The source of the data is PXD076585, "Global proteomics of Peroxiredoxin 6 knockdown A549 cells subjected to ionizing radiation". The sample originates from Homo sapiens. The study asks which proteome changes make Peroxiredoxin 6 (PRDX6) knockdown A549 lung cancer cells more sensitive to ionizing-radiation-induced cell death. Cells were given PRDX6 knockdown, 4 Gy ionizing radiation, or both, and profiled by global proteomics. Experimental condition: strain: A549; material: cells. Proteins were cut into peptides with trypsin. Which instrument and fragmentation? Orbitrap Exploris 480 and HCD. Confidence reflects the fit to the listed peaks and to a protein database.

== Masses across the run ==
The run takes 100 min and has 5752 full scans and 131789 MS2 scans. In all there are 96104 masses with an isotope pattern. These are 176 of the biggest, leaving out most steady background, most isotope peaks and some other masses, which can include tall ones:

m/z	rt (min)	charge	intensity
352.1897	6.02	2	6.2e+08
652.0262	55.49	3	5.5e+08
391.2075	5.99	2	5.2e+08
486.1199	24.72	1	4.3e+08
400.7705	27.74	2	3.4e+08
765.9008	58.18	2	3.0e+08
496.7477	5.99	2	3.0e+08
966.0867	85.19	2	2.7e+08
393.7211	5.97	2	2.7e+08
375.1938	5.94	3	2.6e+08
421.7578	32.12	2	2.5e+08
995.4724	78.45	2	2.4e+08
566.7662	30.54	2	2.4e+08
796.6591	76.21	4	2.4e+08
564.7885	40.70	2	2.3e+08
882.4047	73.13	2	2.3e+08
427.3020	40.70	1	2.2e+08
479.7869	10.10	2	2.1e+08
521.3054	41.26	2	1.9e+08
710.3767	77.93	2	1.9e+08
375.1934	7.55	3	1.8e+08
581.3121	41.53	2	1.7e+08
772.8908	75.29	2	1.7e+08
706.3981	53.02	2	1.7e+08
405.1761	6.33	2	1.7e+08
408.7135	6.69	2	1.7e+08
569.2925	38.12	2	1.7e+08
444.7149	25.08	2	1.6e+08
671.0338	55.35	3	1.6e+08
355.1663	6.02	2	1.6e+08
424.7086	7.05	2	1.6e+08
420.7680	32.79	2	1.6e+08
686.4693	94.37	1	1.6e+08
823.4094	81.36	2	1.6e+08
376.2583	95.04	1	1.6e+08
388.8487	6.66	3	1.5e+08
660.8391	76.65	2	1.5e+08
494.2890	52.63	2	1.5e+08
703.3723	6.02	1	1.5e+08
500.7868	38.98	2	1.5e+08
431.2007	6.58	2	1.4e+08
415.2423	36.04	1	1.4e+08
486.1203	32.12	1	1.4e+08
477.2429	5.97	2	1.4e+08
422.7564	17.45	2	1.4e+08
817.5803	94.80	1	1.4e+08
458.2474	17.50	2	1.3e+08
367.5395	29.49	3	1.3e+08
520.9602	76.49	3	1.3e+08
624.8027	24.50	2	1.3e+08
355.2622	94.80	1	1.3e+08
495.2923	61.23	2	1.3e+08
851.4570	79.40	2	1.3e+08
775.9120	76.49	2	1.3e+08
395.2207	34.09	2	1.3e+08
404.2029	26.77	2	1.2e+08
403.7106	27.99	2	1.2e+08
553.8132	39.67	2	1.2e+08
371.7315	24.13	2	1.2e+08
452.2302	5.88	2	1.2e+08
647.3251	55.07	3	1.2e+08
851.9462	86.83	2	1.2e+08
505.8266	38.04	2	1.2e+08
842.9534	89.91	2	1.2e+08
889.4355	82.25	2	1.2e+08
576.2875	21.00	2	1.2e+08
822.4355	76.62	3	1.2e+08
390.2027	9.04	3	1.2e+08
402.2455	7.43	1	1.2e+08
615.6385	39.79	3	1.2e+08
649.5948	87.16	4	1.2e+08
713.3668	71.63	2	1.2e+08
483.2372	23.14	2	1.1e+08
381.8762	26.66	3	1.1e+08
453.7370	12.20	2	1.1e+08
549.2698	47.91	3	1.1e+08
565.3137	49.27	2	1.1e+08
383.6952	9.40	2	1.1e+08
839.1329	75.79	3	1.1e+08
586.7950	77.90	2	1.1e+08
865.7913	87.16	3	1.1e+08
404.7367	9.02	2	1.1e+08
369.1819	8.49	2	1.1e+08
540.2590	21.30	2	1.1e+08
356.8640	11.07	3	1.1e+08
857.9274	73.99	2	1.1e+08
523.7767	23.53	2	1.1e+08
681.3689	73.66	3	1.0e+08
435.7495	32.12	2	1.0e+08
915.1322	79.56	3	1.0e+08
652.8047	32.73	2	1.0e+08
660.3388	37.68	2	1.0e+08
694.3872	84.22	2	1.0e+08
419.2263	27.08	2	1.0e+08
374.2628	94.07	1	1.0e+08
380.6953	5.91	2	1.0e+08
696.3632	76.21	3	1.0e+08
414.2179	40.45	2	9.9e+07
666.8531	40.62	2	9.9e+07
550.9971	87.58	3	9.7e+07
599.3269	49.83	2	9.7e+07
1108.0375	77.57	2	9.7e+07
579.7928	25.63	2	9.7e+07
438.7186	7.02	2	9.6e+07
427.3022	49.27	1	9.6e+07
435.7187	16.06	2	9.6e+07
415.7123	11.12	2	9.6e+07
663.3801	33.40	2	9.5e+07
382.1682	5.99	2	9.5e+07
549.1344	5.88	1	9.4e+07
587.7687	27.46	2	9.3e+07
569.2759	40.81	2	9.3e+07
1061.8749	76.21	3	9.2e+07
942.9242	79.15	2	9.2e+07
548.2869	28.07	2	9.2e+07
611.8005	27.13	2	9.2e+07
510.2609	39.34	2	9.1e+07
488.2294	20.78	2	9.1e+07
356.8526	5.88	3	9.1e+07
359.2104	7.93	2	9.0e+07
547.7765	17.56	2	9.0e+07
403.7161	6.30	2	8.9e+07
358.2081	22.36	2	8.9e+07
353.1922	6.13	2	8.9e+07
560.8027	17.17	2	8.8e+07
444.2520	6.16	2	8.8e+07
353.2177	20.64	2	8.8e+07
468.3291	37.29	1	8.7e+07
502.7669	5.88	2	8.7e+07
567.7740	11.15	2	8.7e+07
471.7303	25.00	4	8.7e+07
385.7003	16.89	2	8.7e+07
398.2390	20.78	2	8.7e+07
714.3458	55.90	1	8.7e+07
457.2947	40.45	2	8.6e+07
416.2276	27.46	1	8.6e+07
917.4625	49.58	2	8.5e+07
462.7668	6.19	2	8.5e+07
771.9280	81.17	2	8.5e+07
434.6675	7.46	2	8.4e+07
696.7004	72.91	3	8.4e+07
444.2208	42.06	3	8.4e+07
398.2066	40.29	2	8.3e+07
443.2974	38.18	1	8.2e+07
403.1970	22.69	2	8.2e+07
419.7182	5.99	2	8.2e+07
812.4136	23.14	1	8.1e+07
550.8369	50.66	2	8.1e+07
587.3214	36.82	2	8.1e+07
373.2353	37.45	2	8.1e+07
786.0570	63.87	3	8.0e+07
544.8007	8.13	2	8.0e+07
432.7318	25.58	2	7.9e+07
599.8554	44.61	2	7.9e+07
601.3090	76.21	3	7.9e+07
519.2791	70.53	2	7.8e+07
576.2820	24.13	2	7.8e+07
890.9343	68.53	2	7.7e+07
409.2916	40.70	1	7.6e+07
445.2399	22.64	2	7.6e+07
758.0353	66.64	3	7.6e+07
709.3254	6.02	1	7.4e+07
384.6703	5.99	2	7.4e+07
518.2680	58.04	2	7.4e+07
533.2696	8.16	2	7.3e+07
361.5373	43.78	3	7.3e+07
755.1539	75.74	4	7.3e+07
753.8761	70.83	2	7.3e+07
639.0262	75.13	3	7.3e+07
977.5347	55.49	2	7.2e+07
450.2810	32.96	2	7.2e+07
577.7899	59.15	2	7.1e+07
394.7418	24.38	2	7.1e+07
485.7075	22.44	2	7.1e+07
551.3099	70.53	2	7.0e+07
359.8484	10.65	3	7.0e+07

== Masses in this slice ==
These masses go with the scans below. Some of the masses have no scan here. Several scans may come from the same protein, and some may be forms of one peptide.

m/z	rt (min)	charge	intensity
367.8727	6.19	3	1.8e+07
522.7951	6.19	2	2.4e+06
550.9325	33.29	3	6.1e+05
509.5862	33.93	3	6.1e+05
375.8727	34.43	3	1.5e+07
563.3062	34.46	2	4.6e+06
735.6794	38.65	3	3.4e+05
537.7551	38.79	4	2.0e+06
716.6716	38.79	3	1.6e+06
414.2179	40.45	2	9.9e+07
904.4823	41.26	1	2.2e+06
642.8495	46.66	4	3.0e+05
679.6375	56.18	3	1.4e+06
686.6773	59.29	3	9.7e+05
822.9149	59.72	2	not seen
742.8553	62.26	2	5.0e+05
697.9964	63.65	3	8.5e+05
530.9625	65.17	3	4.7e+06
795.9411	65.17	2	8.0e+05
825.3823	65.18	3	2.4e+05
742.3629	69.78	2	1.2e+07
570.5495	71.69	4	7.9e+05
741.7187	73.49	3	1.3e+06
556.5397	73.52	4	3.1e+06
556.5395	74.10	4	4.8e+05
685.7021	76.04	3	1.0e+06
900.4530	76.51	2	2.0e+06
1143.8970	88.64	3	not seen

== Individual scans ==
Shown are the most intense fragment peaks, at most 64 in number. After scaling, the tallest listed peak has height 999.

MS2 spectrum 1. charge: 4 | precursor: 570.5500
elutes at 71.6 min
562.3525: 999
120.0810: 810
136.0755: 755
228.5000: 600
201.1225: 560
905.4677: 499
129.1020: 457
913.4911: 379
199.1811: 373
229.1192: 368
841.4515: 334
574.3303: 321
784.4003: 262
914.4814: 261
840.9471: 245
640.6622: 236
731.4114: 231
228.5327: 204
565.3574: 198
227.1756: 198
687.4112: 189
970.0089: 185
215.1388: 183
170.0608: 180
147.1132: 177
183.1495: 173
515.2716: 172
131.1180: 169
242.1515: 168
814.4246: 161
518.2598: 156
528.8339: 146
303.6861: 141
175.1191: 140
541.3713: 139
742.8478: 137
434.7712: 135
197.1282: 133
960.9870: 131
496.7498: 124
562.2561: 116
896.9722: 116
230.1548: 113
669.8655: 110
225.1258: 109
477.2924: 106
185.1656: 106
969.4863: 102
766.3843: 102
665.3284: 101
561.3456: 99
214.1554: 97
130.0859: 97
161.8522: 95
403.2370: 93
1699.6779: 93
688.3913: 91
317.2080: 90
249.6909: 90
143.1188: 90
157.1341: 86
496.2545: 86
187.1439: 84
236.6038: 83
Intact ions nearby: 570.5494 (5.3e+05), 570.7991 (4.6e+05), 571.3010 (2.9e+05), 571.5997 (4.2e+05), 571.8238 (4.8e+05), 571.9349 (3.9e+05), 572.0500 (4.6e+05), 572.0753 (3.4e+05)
Possible identities:
1) VELQELNDRFANYIDK[Carbamidomethyl]VR: 65%
2) VELQELNDRFANYID[Carbamidomethyl]KVR: 5%
The peaks do not settle the modification site.
Protein: Vimentin (VIM, P08670), if the peptide is right
Peak labels under the best match: 120.08 immonium F; 136.08 immonium Y; 175.12 y1; 201.12 a2; 229.12 b2; 230.15 y3²⁺; 574.33 y4; 669.87 y10²⁺; 687.41 y5; 784.40 y12²⁺; 840.95 y13²⁺; 841.45 y13²⁺ M+1; 905.47 y14²⁺; 960.99 y15-NH3²⁺; 969.49 y15²⁺

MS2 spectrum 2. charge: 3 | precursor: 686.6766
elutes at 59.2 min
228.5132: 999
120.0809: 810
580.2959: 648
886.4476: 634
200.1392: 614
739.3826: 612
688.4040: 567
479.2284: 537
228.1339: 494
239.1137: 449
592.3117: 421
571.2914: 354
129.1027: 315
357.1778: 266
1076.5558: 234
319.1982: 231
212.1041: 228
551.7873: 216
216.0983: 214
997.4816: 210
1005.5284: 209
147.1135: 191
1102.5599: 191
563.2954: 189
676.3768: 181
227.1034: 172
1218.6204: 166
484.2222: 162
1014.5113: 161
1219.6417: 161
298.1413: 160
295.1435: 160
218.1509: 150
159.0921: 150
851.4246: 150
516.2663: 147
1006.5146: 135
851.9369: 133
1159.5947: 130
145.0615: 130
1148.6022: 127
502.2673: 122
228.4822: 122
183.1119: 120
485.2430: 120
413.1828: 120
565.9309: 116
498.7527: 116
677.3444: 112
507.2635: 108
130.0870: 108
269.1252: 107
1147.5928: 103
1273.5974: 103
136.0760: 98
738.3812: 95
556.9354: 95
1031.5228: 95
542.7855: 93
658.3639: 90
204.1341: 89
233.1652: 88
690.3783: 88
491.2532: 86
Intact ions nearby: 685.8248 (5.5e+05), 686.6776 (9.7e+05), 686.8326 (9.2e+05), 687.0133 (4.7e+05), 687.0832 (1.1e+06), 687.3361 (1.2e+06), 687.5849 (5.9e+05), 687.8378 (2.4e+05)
Possible identities:
1) NLEPEWAAAASEVK[Carbamidomethyl]EQTK: 50%
2) NLEPEWAAAASEVKE[Carbamidomethyl]QTK: 20%
The peaks do not settle the modification site.
Protein: Protein disulfide-isomerase A6 (PDIA6, Q15084), if the peptide is right
Peak labels under the best match: 129.10 y1-H2O; 130.09 y1-NH3; 147.11 y1; 159.09 immonium W; 200.14 a2; 228.13 b2; 357.18 b3; 690.38 y5; 738.38 y13²⁺; 851.42 y15²⁺; 1005.53 y8; 1076.56 y9; 1147.59 y10; 1148.60 y10 M+1; 1218.62 y11

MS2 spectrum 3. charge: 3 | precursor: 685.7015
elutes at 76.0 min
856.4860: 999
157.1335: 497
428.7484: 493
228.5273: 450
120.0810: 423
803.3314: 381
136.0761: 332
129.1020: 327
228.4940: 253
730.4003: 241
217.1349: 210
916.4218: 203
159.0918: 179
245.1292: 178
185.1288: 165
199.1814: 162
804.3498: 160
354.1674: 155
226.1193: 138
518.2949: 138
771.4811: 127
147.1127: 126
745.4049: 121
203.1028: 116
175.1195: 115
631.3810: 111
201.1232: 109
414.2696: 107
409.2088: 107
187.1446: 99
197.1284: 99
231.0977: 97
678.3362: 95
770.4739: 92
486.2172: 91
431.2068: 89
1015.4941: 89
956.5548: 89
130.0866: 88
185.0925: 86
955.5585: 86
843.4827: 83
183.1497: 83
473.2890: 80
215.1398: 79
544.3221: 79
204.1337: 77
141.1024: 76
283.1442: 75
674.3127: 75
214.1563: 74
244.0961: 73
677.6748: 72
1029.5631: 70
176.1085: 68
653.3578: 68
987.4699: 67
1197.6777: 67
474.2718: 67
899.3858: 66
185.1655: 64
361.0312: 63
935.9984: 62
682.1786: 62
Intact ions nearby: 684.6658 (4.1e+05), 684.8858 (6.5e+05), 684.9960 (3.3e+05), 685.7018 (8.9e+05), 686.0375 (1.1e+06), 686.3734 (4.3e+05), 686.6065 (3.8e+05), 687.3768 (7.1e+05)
Possible identities:
1) ALPFWNEEIVPQIK[Carbamidomethyl]EGK: 55%
2) ALPFWNEEIVPQIKE[Carbamidomethyl]GK: 20%
The peaks do not settle the modification site.
Protein: Phosphoglycerate mutase 1 (PGAM1, P18669) (or a close relative), if the peptide is right
Peak labels under the best match: 120.08 immonium F; 129.10 y1-H2O; 130.09 y1-NH3; 147.11 y1; 157.13 a2; 159.09 immonium W; 185.13 b2; 204.13 y2; 428.75 y7²⁺; 431.21 internal-PFW; 486.22 internal-NEEI; 518.29 y4; 631.38 y5; 653.36 internal-PQIK[Carbamidomethyl]E; 803.33 internal-PFWNEE; 856.49 y7; 936.00 y15²⁺; 955.56 y8; 956.55 y8 M+1; 987.47 b8; 1197.68 y10

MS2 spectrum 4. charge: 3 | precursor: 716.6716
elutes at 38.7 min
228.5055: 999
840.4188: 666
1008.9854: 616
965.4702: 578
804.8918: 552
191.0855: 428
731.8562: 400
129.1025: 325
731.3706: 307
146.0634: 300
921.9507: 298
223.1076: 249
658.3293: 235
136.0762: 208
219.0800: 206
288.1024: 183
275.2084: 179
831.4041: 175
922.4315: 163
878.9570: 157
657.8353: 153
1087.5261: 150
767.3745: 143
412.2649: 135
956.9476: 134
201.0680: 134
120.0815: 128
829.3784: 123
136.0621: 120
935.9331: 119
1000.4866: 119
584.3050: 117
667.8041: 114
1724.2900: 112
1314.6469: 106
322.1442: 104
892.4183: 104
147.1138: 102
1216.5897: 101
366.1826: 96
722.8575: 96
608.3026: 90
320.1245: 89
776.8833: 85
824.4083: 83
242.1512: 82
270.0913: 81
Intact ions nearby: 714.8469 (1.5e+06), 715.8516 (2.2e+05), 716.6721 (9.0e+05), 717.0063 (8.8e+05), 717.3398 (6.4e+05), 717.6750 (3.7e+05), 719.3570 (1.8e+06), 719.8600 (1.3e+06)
Possible identities:
1) MSSYAFFVQTC[Carbamidomethyl]REEHKK: 99%
Protein: High mobility group protein B1 (HMGB1, P09429) (or a close relative)
Peak labels: 120.08 immonium F; 129.10 y1-H2O; 136.08 immonium Y; 147.11 y1; 191.09 a2; 201.07 b2-H2O; 219.08 b2; 275.21 y2; 288.10 b3-H2O; 366.18 internal-AFF; 412.26 y3; 608.30 y9²⁺; 657.84 y10²⁺; 722.86 y11-NH3²⁺; 731.37 y11²⁺; 804.89 y12²⁺; 831.40 y13-H2O²⁺; 840.42 y13²⁺; 921.95 y14²⁺; 956.95 y15-NH3²⁺; 965.47 y15²⁺; 1000.49 y16-NH3²⁺; 1008.99 y16²⁺; 1087.53 y8; 1314.65 y10

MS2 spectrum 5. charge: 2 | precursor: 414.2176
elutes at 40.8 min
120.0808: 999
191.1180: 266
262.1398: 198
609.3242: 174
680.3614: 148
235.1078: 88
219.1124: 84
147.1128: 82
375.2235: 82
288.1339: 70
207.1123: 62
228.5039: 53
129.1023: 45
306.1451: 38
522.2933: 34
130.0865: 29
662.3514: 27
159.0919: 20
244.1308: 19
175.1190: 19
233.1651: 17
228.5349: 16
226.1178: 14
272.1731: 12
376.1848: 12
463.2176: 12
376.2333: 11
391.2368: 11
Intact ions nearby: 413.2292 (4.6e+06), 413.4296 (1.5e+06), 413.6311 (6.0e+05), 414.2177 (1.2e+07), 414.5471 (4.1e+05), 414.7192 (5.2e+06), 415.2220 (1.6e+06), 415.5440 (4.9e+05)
Possible identities: not identified

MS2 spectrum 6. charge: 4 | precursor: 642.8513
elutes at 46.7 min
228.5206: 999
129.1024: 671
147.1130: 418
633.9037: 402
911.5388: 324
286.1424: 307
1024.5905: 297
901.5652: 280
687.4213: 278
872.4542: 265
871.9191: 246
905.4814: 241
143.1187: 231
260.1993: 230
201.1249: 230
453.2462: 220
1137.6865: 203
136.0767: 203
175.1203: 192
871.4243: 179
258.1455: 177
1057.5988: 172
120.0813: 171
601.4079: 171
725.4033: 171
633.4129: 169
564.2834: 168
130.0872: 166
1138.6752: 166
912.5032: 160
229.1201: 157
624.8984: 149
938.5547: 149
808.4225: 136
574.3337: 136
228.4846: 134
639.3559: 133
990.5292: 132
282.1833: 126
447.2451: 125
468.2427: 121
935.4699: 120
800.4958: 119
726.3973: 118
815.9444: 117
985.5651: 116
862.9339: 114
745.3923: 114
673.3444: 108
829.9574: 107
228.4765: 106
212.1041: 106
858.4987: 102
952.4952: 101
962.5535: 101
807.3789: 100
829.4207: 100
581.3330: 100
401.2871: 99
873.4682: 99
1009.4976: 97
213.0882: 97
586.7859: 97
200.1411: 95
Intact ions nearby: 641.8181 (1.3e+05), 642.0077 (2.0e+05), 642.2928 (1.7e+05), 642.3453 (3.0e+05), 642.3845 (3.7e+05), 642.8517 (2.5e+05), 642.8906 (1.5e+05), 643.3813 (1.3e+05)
Possible identities:
1) KEEKPN[Deamidated]GKIPDHDPAPNVTVLLR: 45%
2) KEEKPNGKIPDHDPAPNVTVLLR at M+1: 5%
The 1 Da shift has two readings: isotope or deamidation.
Protein: Ribosome-binding protein 1 (RRBP1, Q9P2E9), if the peptide is right
Peak labels under the best match: 175.12 y1; 258.15 b2; 401.29 y3; 601.41 y5; 829.42 b15²⁺

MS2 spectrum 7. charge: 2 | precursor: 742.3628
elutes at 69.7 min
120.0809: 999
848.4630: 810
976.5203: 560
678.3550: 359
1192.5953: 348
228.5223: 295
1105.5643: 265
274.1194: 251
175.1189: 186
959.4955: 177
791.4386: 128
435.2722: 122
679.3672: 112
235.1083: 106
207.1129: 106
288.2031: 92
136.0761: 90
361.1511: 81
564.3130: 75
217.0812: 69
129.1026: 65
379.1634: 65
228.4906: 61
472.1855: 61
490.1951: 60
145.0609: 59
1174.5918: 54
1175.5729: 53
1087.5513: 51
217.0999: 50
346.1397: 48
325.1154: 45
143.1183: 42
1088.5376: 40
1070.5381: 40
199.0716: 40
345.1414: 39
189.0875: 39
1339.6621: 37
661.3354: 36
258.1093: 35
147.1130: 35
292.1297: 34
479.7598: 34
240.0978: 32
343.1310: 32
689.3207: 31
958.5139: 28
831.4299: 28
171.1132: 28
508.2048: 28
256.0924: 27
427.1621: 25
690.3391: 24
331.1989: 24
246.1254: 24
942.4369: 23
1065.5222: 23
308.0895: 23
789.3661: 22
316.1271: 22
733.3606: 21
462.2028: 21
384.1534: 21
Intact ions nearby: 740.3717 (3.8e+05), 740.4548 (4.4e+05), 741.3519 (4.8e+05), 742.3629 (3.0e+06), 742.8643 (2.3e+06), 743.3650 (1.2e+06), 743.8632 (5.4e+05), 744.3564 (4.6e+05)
Possible identities:
1) GSFSEQGINEFLR: 99%
Protein: Protein disulfide-isomerase A6 (PDIA6, Q15084)
Peak labels: 120.08 immonium F; 143.12 internal-GI-CO; 145.06 b2; 171.11 internal-GI; 175.12 y1; 189.09 internal-SE-CO; 199.07 internal-SE-H2O; 207.11 internal-SF-CO; 217.08 internal-SE; 235.11 internal-SF; 240.10 internal-EQ-H2O; 258.11 internal-EQ; 274.12 b3-H2O; 288.20 y2; 292.13 b3; 345.14 internal-SEQ; 361.15 b4-H2O; 379.16 b4; 435.27 y3; 479.76 y8-H2O²⁺; 490.20 b5-H2O; 508.20 b5; 564.31 y4; 661.34 y5-NH3; 678.36 y5; 733.36 p-H2O²⁺; 791.44 y6; 831.43 y7-NH3; 848.46 y7; 958.51 y8-H2O; 959.50 y8-NH3; 976.52 y8; 1087.55 y9-H2O; 1088.54 y9-NH3; 1105.56 y9; 1174.59 y10-H2O; 1175.57 y10-NH3; 1192.60 y10; 1339.66 y11

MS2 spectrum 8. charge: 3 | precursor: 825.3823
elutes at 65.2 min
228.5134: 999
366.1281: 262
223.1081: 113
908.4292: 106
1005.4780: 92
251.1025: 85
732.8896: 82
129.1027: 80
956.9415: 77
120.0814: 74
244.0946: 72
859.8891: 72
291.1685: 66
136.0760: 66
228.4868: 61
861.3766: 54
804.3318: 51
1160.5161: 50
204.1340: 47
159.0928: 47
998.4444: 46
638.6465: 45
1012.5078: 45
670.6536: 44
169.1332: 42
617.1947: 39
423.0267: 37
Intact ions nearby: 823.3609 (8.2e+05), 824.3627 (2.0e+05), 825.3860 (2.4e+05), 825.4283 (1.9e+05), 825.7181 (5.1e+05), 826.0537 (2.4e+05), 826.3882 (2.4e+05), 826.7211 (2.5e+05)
Possible identities: no reliable match

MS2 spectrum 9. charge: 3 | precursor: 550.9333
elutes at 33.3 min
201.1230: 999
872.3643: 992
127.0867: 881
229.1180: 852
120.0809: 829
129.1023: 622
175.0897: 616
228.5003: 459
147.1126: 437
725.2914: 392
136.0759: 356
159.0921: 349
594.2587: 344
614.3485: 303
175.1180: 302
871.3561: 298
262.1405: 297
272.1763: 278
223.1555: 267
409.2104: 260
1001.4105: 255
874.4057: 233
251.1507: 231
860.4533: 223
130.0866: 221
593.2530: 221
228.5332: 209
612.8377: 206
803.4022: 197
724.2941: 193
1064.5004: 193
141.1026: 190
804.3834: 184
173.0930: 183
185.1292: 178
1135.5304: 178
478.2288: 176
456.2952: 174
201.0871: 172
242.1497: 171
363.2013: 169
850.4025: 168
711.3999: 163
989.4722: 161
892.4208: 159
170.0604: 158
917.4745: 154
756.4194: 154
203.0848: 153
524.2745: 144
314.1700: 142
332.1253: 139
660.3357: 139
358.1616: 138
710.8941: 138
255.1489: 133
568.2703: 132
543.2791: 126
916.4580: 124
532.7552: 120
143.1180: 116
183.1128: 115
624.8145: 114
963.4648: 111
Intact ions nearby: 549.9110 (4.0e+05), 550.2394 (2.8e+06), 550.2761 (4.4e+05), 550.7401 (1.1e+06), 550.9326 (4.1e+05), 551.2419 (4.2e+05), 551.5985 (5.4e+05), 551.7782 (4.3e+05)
Possible identities:
1) AMEALATAEQAC[Carbamidomethyl]KEK: 99%
Protein: Ribosome-binding protein 1 (RRBP1, Q9P2E9)
Peak labels: 129.10 y1-H2O; 130.09 y1-NH3; 147.11 y1; 175.09 a2; 203.08 b2; 332.13 b3; 532.76 y9²⁺; 568.27 y10²⁺; 624.81 y11²⁺; 660.34 y12²⁺; 874.41 y7-H2O; 892.42 y7; 963.46 y8; 1064.50 y9; 1135.53 y10
Apparently also in the isolation window: VEFMDDTSR, charge 2, m/z 550.24; its peaks: 175.12 y1; 229.12 b2; 363.20 y3; 478.23 y4; 593.25 y5; 724.29 y6; 871.36 y7

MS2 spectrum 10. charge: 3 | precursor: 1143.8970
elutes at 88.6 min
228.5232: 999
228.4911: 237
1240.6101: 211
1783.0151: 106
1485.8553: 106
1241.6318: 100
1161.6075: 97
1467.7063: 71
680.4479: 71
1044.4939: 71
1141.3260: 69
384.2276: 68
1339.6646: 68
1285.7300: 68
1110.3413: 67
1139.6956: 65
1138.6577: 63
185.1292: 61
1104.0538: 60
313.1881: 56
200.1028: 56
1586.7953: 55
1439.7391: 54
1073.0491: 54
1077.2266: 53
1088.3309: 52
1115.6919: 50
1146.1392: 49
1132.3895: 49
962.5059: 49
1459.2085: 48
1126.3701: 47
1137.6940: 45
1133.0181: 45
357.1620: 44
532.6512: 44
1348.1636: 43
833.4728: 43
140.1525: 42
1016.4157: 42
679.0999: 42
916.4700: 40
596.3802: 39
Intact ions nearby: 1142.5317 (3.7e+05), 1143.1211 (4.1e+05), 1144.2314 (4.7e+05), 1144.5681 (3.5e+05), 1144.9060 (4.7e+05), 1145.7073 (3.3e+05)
Possible identities:
1) LAQALQEDDFGVAWVEAFAKPVPQVDEAETR: 60%
Protein: Something about silencing protein 10 (UTP3, Q9NQZ2), if the peptide is right
Peak labels: 185.13 b2; 313.19 b3; 384.23 b4; 1044.49 y9; 1240.61 y11; 1439.74 y13; 1586.80 y14

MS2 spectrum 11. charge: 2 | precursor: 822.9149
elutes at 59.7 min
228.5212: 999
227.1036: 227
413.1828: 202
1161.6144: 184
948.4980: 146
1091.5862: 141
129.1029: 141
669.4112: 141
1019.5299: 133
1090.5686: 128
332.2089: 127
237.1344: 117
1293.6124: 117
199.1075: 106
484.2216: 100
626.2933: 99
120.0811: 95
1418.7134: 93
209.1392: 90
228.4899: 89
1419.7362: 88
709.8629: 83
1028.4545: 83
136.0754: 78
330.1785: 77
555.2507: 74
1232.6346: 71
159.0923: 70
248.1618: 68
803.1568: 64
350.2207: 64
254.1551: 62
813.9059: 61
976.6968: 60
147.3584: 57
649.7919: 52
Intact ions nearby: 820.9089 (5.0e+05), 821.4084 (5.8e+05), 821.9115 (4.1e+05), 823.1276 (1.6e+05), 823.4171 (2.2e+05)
Possible identities:
1) PEWAAAASEVKEQTK: 99%
Protein: Protein disulfide-isomerase A6 (PDIA6, Q15084)
Peak labels: 129.10 y1-H2O; 159.09 immonium W; 199.11 a2; 227.10 b2; 248.16 y2; 413.18 b3; 484.22 b4; 555.25 b5; 626.29 b6; 709.86 y13²⁺; 813.91 p-H2O²⁺; 948.50 y8; 1019.53 y9; 1090.57 y10; 1161.61 y11; 1232.63 y12; 1418.71 y13

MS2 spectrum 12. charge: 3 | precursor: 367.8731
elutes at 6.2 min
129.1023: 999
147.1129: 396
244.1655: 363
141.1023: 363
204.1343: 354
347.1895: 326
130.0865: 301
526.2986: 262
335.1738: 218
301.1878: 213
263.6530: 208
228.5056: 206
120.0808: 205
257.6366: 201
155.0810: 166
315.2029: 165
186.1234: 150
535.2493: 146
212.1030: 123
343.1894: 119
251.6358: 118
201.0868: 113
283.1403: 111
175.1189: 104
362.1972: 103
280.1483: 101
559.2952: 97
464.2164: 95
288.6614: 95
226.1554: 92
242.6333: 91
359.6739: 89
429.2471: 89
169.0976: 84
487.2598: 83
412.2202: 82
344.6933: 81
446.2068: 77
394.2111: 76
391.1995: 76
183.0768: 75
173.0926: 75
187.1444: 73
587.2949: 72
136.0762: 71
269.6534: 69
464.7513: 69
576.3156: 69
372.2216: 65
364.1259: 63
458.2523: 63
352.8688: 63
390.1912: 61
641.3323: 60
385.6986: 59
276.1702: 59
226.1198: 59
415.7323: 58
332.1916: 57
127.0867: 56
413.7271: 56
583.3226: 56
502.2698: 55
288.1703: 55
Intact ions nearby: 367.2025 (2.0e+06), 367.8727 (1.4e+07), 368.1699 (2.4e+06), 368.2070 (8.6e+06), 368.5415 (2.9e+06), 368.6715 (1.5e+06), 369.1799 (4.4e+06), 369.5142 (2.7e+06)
Possible identities:
1) KFK[Carbamidomethyl]DPNAPK: 45%
2) K[Carbamidomethyl]FKDPNAPK: 15%
3) [Carbamidomethyl]-KFKDPNAPK: 5%
4) KFKD[Carbamidomethyl]PNAPK: 5%
The peaks do not settle the modification site.
Protein: High mobility group protein B1 (HMGB1, P09429) (or a close relative), if the peptide is right
Peak labels under the best match: 120.08 immonium F; 129.10 y1-H2O; 130.09 y1-NH3; 147.11 y1; 226.16 y2-H2O; 244.17 y2; 263.65 y5²⁺; 276.17 b2; 280.15 b4-NH3²⁺; 283.14 internal-PNA; 288.66 b4²⁺; 315.20 y3; 362.20 p-NH3³⁺; 385.70 b6-NH3²⁺; 394.21 b6²⁺; 412.22 y4-NH3; 413.73 y7²⁺; 429.25 y4; 487.26 y8²⁺; 526.30 y5; 559.30 b4-NH3; 576.32 b4; 641.33 y6

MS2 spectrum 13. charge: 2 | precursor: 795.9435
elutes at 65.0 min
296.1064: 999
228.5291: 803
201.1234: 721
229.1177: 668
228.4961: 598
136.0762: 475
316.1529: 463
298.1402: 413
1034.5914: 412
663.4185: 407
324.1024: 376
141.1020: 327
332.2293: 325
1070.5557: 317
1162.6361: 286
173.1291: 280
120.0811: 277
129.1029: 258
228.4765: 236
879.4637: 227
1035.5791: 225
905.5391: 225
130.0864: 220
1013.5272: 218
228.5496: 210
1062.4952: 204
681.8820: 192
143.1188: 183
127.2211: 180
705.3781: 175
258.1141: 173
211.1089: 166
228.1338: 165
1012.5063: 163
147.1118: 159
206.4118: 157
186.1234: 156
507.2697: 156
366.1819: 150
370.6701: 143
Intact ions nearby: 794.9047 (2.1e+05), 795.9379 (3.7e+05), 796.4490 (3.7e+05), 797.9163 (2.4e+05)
Possible identities:
1) VESLQEEIAFLK[Carbamidomethyl]K: 90%
Protein: Vimentin (VIM, P08670)
Peak labels: 120.08 immonium F; 129.10 y1-H2O; 130.09 y1-NH3; 147.11 y1; 201.12 a2; 211.11 b2-H2O; 229.12 b2; 298.14 b3-H2O; 316.15 b3; 332.23 y2; 663.42 y5; 681.88 y11²⁺; 905.54 y7; 1034.59 y8; 1162.64 y9

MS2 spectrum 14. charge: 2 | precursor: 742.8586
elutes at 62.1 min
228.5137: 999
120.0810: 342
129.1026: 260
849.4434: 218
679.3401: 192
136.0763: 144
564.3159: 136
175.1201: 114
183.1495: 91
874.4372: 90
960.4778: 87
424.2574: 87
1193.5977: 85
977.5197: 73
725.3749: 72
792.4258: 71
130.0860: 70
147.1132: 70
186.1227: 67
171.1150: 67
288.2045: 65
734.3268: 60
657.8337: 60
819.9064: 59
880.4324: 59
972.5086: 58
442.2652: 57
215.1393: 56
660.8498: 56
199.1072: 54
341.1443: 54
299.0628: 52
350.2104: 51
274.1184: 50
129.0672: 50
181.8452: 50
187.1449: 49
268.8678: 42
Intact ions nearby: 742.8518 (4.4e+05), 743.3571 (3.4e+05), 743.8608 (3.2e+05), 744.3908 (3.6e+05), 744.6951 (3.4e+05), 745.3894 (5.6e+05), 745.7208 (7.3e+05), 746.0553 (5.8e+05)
Relative to scan 7, the neutral mass is about 0.99 Da heavier. The peaks in common include scan 7's y1, y2 and y4. Moved by the same mass: scan 7's y5 to 679.34, y6 to 792.43, y7 to 849.44, y8 to 977.52, y10 to 1193.60.
Possible identities:
1) GSFSEQGIN[Deamidated]EFLR: 99%
Protein: Protein disulfide-isomerase A6 (PDIA6, Q15084)
Peak labels: 120.08 immonium F; 175.12 y1; 274.12 b3-H2O; 288.20 y2; 564.32 y4; 679.34 y5; 734.33 p-NH3²⁺; 792.43 y6; 849.44 y7; 960.48 y8-NH3; 977.52 y8; 1193.60 y10

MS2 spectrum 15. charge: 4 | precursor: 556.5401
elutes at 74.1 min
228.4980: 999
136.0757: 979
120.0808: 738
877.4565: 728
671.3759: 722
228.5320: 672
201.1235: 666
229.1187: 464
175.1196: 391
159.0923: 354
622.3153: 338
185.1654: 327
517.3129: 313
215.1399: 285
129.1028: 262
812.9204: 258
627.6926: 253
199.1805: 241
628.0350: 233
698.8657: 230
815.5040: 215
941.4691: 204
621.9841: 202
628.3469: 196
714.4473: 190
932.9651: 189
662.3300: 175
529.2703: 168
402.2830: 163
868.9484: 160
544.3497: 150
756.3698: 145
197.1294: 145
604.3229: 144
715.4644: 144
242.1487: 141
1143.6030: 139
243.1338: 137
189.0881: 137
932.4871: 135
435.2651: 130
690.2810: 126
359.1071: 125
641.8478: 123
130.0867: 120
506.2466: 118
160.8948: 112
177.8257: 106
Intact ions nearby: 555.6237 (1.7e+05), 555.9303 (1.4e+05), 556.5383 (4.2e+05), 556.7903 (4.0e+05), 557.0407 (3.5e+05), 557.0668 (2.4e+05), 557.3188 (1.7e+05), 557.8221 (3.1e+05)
Possible identities:
1) VELQELN[Deamidated]DRFANYIDKVR: 65%
2) VELQELNDRFAN[Deamidated]YIDKVR: 20%
The peaks do not settle the modification site.
Protein: Vimentin (VIM, P08670)
Peak labels under the best match: 120.08 immonium F; 136.08 immonium Y; 175.12 y1; 201.12 a2; 215.14 internal-EL-CO; 229.12 b2; 242.15 internal-LQ; 243.13 internal-EL; 402.28 y3; 517.31 y4; 698.87 y11²⁺; 756.37 y12²⁺; 812.92 y13²⁺; 868.95 y14-NH3²⁺; 877.46 y14²⁺; 932.49 y15-H2O²⁺; 932.97 y15-NH3²⁺; 941.47 y15²⁺

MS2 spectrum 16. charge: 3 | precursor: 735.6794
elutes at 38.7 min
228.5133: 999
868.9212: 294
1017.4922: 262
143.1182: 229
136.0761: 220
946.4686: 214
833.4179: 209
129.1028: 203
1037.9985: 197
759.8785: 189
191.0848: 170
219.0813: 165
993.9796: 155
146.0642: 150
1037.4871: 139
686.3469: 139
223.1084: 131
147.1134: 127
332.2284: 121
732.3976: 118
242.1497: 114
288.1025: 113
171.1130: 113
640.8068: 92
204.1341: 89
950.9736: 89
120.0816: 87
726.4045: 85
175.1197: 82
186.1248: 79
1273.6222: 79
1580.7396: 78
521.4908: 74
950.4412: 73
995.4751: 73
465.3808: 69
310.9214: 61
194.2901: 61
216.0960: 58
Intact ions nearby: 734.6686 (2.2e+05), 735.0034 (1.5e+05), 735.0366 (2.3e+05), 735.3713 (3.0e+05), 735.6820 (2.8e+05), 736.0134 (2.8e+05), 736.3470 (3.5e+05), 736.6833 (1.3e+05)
Compared with scan 4, this peptide measures about 57.02 Da heavier. The peaks in common include that scan's b2 and y1. Moved by the same mass, divided by the ion's charge: scan 4's y2 to 332.23, y10²⁺ to 686.35, y11²⁺ to 759.88, y12²⁺ to 833.42, y13²⁺ to 868.92.
Possible identities:
1) MSSYAFFVQTC[Carbamidomethyl]REEHK[Carbamidomethyl]K: 60%
2) MSSYAFFVQTC[Carbamidomethyl]REEH[Carbamidomethyl]KK: 5%
The peaks do not settle the modification site.
Protein: High mobility group protein B1 (HMGB1, P09429) (or a close relative), if the peptide is right
Peak labels under the best match: 120.08 immonium F; 129.10 y1-H2O; 136.08 immonium Y; 147.11 y1; 191.08 a2; 219.08 b2; 288.10 b3-H2O; 332.23 y2; 686.35 y10²⁺; 759.88 y11²⁺; 833.42 y12²⁺; 868.92 y13²⁺; 993.98 y15²⁺; 1037.49 y16²⁺

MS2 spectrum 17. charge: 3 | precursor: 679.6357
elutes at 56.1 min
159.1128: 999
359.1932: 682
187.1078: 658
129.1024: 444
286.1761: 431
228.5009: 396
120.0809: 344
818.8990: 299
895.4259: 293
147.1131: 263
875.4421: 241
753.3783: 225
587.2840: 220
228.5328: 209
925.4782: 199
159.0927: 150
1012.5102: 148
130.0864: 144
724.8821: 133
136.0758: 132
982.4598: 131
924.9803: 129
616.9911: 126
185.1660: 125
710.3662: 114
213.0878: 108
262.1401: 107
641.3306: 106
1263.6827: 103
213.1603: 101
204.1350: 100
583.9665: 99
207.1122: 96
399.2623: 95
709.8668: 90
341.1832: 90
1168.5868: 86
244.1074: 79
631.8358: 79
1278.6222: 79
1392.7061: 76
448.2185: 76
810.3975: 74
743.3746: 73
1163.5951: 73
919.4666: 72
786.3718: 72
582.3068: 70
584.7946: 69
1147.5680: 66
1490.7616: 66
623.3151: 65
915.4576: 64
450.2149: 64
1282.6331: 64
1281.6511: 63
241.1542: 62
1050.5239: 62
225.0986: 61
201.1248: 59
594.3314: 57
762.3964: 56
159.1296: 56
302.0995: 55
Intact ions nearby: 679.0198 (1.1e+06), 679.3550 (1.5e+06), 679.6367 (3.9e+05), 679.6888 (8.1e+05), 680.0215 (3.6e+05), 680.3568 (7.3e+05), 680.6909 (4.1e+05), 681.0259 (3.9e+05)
Possible identities:
1) FSGWYDADLSPAGH[Carbamidomethyl]EEAK: 20%
2) FSGWYDADLSPAGHEE[Carbamidomethyl]AK: 10%
3) FSGWYDADLSPAGHE[Carbamidomethyl]EAK: 10%
The peaks do not settle the modification site.
Protein: Phosphoglycerate mutase 1 (PGAM1, P18669), if the peptide is right
Peak labels under the best match: 120.08 immonium F; 129.10 y1-H2O; 130.09 y1-NH3; 136.08 immonium Y; 147.11 y1; 159.09 immonium W; 201.12 y2-NH3; 207.11 a2; 448.22 y8²⁺; 895.43 y8; 982.46 y9

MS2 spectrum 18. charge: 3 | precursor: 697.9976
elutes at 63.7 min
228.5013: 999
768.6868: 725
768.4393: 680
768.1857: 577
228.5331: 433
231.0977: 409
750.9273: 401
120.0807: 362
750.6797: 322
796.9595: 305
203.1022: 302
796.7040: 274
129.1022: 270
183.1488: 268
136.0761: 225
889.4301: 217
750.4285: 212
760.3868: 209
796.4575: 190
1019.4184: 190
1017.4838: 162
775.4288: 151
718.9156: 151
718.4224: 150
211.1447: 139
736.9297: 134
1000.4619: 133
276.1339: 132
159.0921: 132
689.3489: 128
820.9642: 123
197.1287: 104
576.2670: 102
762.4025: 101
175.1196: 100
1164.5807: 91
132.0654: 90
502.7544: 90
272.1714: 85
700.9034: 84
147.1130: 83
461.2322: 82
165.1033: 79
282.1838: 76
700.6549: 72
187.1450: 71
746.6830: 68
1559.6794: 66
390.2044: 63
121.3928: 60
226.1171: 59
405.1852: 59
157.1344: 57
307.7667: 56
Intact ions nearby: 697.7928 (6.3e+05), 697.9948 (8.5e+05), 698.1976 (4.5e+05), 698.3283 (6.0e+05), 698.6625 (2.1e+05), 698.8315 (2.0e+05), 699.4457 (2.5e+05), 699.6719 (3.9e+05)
Possible identities:
1) KKEENSTEEQALEDQ[Deamidated]NAK: 50%
2) KKEENSTEEQALEDQN[Deamidated]AK: 35%
The peaks do not settle the modification site.
Protein: Something about silencing protein 10 (UTP3, Q9NQZ2)
Peak labels under the best match: 129.10 b2²⁺; 147.11 y1; 461.23 y4; 576.27 y5; 889.43 y8; 1000.46 y9-NH3; 1017.48 y9; 1559.68 y14-H2O

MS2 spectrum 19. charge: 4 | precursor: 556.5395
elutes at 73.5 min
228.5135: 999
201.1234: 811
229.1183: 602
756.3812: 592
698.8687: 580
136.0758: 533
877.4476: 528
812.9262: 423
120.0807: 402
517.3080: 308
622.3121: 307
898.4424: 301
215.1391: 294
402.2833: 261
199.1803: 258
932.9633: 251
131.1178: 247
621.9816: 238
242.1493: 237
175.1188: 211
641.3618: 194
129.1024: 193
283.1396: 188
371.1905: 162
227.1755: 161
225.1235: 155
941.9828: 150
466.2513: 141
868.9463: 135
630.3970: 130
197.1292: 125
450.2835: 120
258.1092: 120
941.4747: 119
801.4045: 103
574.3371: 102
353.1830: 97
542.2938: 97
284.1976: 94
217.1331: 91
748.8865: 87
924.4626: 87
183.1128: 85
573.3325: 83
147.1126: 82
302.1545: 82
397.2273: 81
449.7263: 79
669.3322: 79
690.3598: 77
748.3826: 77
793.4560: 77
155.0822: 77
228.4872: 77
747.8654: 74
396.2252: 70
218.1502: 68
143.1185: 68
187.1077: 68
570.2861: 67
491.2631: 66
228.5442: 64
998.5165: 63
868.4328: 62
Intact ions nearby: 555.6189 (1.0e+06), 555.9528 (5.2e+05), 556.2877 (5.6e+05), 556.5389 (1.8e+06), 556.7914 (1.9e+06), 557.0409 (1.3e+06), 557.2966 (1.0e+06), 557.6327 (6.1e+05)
Possible identities:
1) VELQELN[Deamidated]DRFANYIDKVR: 98%
Protein: Vimentin (VIM, P08670)
Peak labels: 120.08 immonium F; 136.08 immonium Y; 175.12 y1; 201.12 a2; 229.12 b2; 242.15 internal-LQ; 258.11 internal-QE; 353.18 internal-ELQ-H2O; 371.19 internal-ELQ; 397.23 y6²⁺; 402.28 y3; 466.25 y11³⁺; 517.31 y4; 542.29 y13³⁺; 630.40 y5; 641.36 y10²⁺; 690.36 y11-NH3²⁺; 698.87 y11²⁺; 747.87 y12-NH3²⁺; 756.38 y12²⁺; 793.46 y6; 812.93 y13²⁺; 868.43 y14-H2O²⁺; 868.95 y14-NH3²⁺; 877.45 y14²⁺; 932.96 y15-NH3²⁺; 941.47 y15²⁺; 941.98 y15²⁺ M+1

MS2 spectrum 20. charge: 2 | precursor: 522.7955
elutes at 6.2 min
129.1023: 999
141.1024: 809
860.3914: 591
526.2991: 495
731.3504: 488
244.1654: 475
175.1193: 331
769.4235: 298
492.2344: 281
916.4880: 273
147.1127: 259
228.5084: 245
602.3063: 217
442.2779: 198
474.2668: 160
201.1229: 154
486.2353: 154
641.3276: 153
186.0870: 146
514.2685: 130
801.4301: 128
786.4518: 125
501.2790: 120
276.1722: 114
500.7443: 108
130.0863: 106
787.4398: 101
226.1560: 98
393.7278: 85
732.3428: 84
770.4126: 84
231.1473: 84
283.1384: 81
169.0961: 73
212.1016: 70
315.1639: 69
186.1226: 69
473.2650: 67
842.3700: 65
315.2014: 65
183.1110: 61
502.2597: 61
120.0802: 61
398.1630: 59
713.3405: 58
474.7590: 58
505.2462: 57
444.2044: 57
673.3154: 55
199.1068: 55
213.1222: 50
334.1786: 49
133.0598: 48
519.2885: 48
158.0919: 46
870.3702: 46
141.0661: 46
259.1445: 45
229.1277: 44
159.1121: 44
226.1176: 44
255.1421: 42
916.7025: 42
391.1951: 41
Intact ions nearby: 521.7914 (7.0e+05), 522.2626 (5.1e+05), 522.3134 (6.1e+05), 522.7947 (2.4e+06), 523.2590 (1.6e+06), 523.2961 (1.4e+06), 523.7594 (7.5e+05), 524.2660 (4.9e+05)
Possible identities:
1) KFKDPNAPK: 99%
Protein: High mobility group protein B1 (HMGB1, P09429) (or a close relative)
Peak labels: 120.08 immonium F; 129.10 y1-H2O; 130.09 y1-NH3; 147.11 y1; 226.16 y2-H2O; 244.17 y2; 255.14 y5-NH3²⁺; 259.14 b2-NH3; 276.17 b2; 283.14 internal-PNA; 315.20 y3; 391.20 internal-FKD; 501.28 b4-H2O; 502.26 b4-NH3; 519.29 b4; 526.30 y5; 641.33 y6; 769.42 y7; 801.43 b7; 916.49 y8

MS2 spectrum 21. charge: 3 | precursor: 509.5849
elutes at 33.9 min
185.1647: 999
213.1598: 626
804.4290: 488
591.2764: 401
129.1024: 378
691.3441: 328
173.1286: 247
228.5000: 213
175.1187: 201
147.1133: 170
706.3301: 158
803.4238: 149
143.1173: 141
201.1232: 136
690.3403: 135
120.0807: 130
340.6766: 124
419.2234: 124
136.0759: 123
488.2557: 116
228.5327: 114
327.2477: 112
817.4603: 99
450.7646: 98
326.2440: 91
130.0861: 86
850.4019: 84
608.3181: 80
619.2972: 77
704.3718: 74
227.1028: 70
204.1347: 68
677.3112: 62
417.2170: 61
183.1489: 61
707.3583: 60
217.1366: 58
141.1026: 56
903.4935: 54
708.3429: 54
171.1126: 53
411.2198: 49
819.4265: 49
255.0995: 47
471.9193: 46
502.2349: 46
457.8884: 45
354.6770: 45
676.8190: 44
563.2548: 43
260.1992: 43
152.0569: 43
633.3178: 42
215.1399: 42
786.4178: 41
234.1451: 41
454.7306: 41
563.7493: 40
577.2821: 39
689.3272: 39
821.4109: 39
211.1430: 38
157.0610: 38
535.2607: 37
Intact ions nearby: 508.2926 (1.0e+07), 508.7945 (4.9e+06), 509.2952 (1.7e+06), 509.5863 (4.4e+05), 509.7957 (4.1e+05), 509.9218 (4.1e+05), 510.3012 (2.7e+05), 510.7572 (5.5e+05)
Possible identities:
1) HDREGLLSMANAGR: 90%
Protein: Peptidyl-prolyl cis-trans isomerase D (PPID, Q08752)
Peak labels: 175.12 y1; 354.68 b6²⁺; 411.22 b7²⁺; 417.22 y4; 454.73 b8²⁺; 488.26 y5; 619.30 y6; 676.82 b13²⁺; 690.34 b6-H2O; 706.33 y7; 708.34 b6; 803.42 b7-H2O; 819.43 y8; 821.41 b7

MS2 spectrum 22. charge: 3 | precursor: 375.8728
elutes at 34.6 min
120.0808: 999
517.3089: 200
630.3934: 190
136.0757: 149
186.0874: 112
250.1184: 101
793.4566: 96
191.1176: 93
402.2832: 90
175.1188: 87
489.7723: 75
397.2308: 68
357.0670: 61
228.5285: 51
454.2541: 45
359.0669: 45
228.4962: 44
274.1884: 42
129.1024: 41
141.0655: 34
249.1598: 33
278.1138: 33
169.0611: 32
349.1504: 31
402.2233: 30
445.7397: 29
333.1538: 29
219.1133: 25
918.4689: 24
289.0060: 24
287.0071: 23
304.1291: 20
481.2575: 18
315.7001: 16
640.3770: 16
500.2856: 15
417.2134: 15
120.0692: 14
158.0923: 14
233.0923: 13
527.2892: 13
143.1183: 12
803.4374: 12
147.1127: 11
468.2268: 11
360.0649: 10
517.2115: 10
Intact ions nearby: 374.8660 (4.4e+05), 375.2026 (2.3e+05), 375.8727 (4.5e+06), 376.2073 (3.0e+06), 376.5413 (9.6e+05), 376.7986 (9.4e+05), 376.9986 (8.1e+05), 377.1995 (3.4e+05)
Relative to scan 19, this peptide measures about 1097.53 Da lighter. The peaks in common include scan 19's y1, y3, y4, y5, y6 and y6²⁺.
Possible identities:
1) FANYIDKVR: 99%
Protein: Vimentin (VIM, P08670)
Peak labels: 120.08 immonium F; 136.08 immonium Y; 158.09 y1-NH3; 175.12 y1; 186.09 internal-AN; 191.12 a2; 219.11 b2; 250.12 internal-NY-CO; 274.19 y2; 278.11 internal-NY; 315.70 y5²⁺; 333.15 b3; 349.15 internal-ANY; 397.23 y6²⁺; 402.28 y3; 445.74 y7-NH3²⁺; 454.25 y7²⁺; 481.26 y8-NH3²⁺; 489.77 y8²⁺; 500.29 y4-NH3; 517.31 y4; 630.39 y5; 793.46 y6

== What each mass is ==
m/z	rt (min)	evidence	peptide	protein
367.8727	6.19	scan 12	KFK[Carbamidomethyl]DPNAPK (only a guess)	HMGB1 (or a close relative), if the peptide is right
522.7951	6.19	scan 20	KFKDPNAPK	HMGB1 (or a close relative)
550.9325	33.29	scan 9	AMEALATAEQAC[Carbamidomethyl]KEK	RRBP1
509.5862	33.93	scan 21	HDREGLLSMANAGR	PPID
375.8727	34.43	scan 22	FANYIDKVR	VIM
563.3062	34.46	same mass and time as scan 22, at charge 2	FANYIDKVR	VIM
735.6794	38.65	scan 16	MSSYAFFVQTC[Carbamidomethyl]REEHK[Carbamidomethyl]K (uncertain)	HMGB1 (or a close relative), if the peptide is right
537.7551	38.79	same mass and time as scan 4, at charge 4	MSSYAFFVQTC[Carbamidomethyl]REEHKK	HMGB1 (or a close relative)
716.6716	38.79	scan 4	MSSYAFFVQTC[Carbamidomethyl]REEHKK	HMGB1 (or a close relative)
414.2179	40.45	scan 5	unassigned	-
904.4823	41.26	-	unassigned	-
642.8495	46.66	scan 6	KEEKPN[Deamidated]GKIPDHDPAPNVTVLLR (only a guess)	RRBP1, if the peptide is right
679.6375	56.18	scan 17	FSGWYDADLSPAGH[Carbamidomethyl]EEAK (only a guess)	PGAM1, if the peptide is right
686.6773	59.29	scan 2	NLEPEWAAAASEVK[Carbamidomethyl]EQTK (uncertain)	PDIA6, if the peptide is right
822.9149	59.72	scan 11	PEWAAAASEVKEQTK	PDIA6
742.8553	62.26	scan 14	GSFSEQGIN[Deamidated]EFLR	PDIA6
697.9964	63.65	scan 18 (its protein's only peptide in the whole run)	KKEENSTEEQALEDQ[Deamidated]NAK (site uncertain)	UTP3 (rests on one peptide)
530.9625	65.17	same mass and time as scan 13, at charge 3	VESLQEEIAFLK[Carbamidomethyl]K	VIM
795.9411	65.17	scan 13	VESLQEEIAFLK[Carbamidomethyl]K	VIM
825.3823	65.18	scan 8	unassigned	-
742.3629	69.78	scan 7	GSFSEQGINEFLR	PDIA6
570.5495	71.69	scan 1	VELQELNDRFANYIDK[Carbamidomethyl]VR (uncertain)	VIM, if the peptide is right
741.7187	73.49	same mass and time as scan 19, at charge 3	VELQELN[Deamidated]DRFANYIDKVR	VIM
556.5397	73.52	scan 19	VELQELN[Deamidated]DRFANYIDKVR	VIM
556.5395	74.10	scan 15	VELQELN[Deamidated]DRFANYIDKVR (site uncertain)	VIM
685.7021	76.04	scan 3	ALPFWNEEIVPQIK[Carbamidomethyl]EGK (uncertain)	PGAM1 (or a close relative), if the peptide is right
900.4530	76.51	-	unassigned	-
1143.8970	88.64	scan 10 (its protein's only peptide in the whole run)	LAQALQEDDFGVAWVEAFAKPVPQVDEAETR (uncertain)	UTP3, if the peptide is right (rests on one peptide)

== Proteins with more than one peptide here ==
- Scans 4 and 20: 2 peptides of High mobility group protein B1 (HMGB1, P09429). These scans cover residues 13-29 and 88-96 of its 215 residues. Each could also come from a close relative. Scans 12 and 16 may belong here too.
- Scans 7, 11 and 14: 2 peptides of Protein disulfide-isomerase A6 (PDIA6, Q15084). These scans cover residues 198-212 and 374-386 of its 440 residues. Scan 2 may belong here too.
- Scans 13, 15, 19 and 22: 3 peptides of Vimentin (VIM, P08670). These scans cover residues 105-122 and 224-236 of its 466 residues. Scan 1 may belong here too.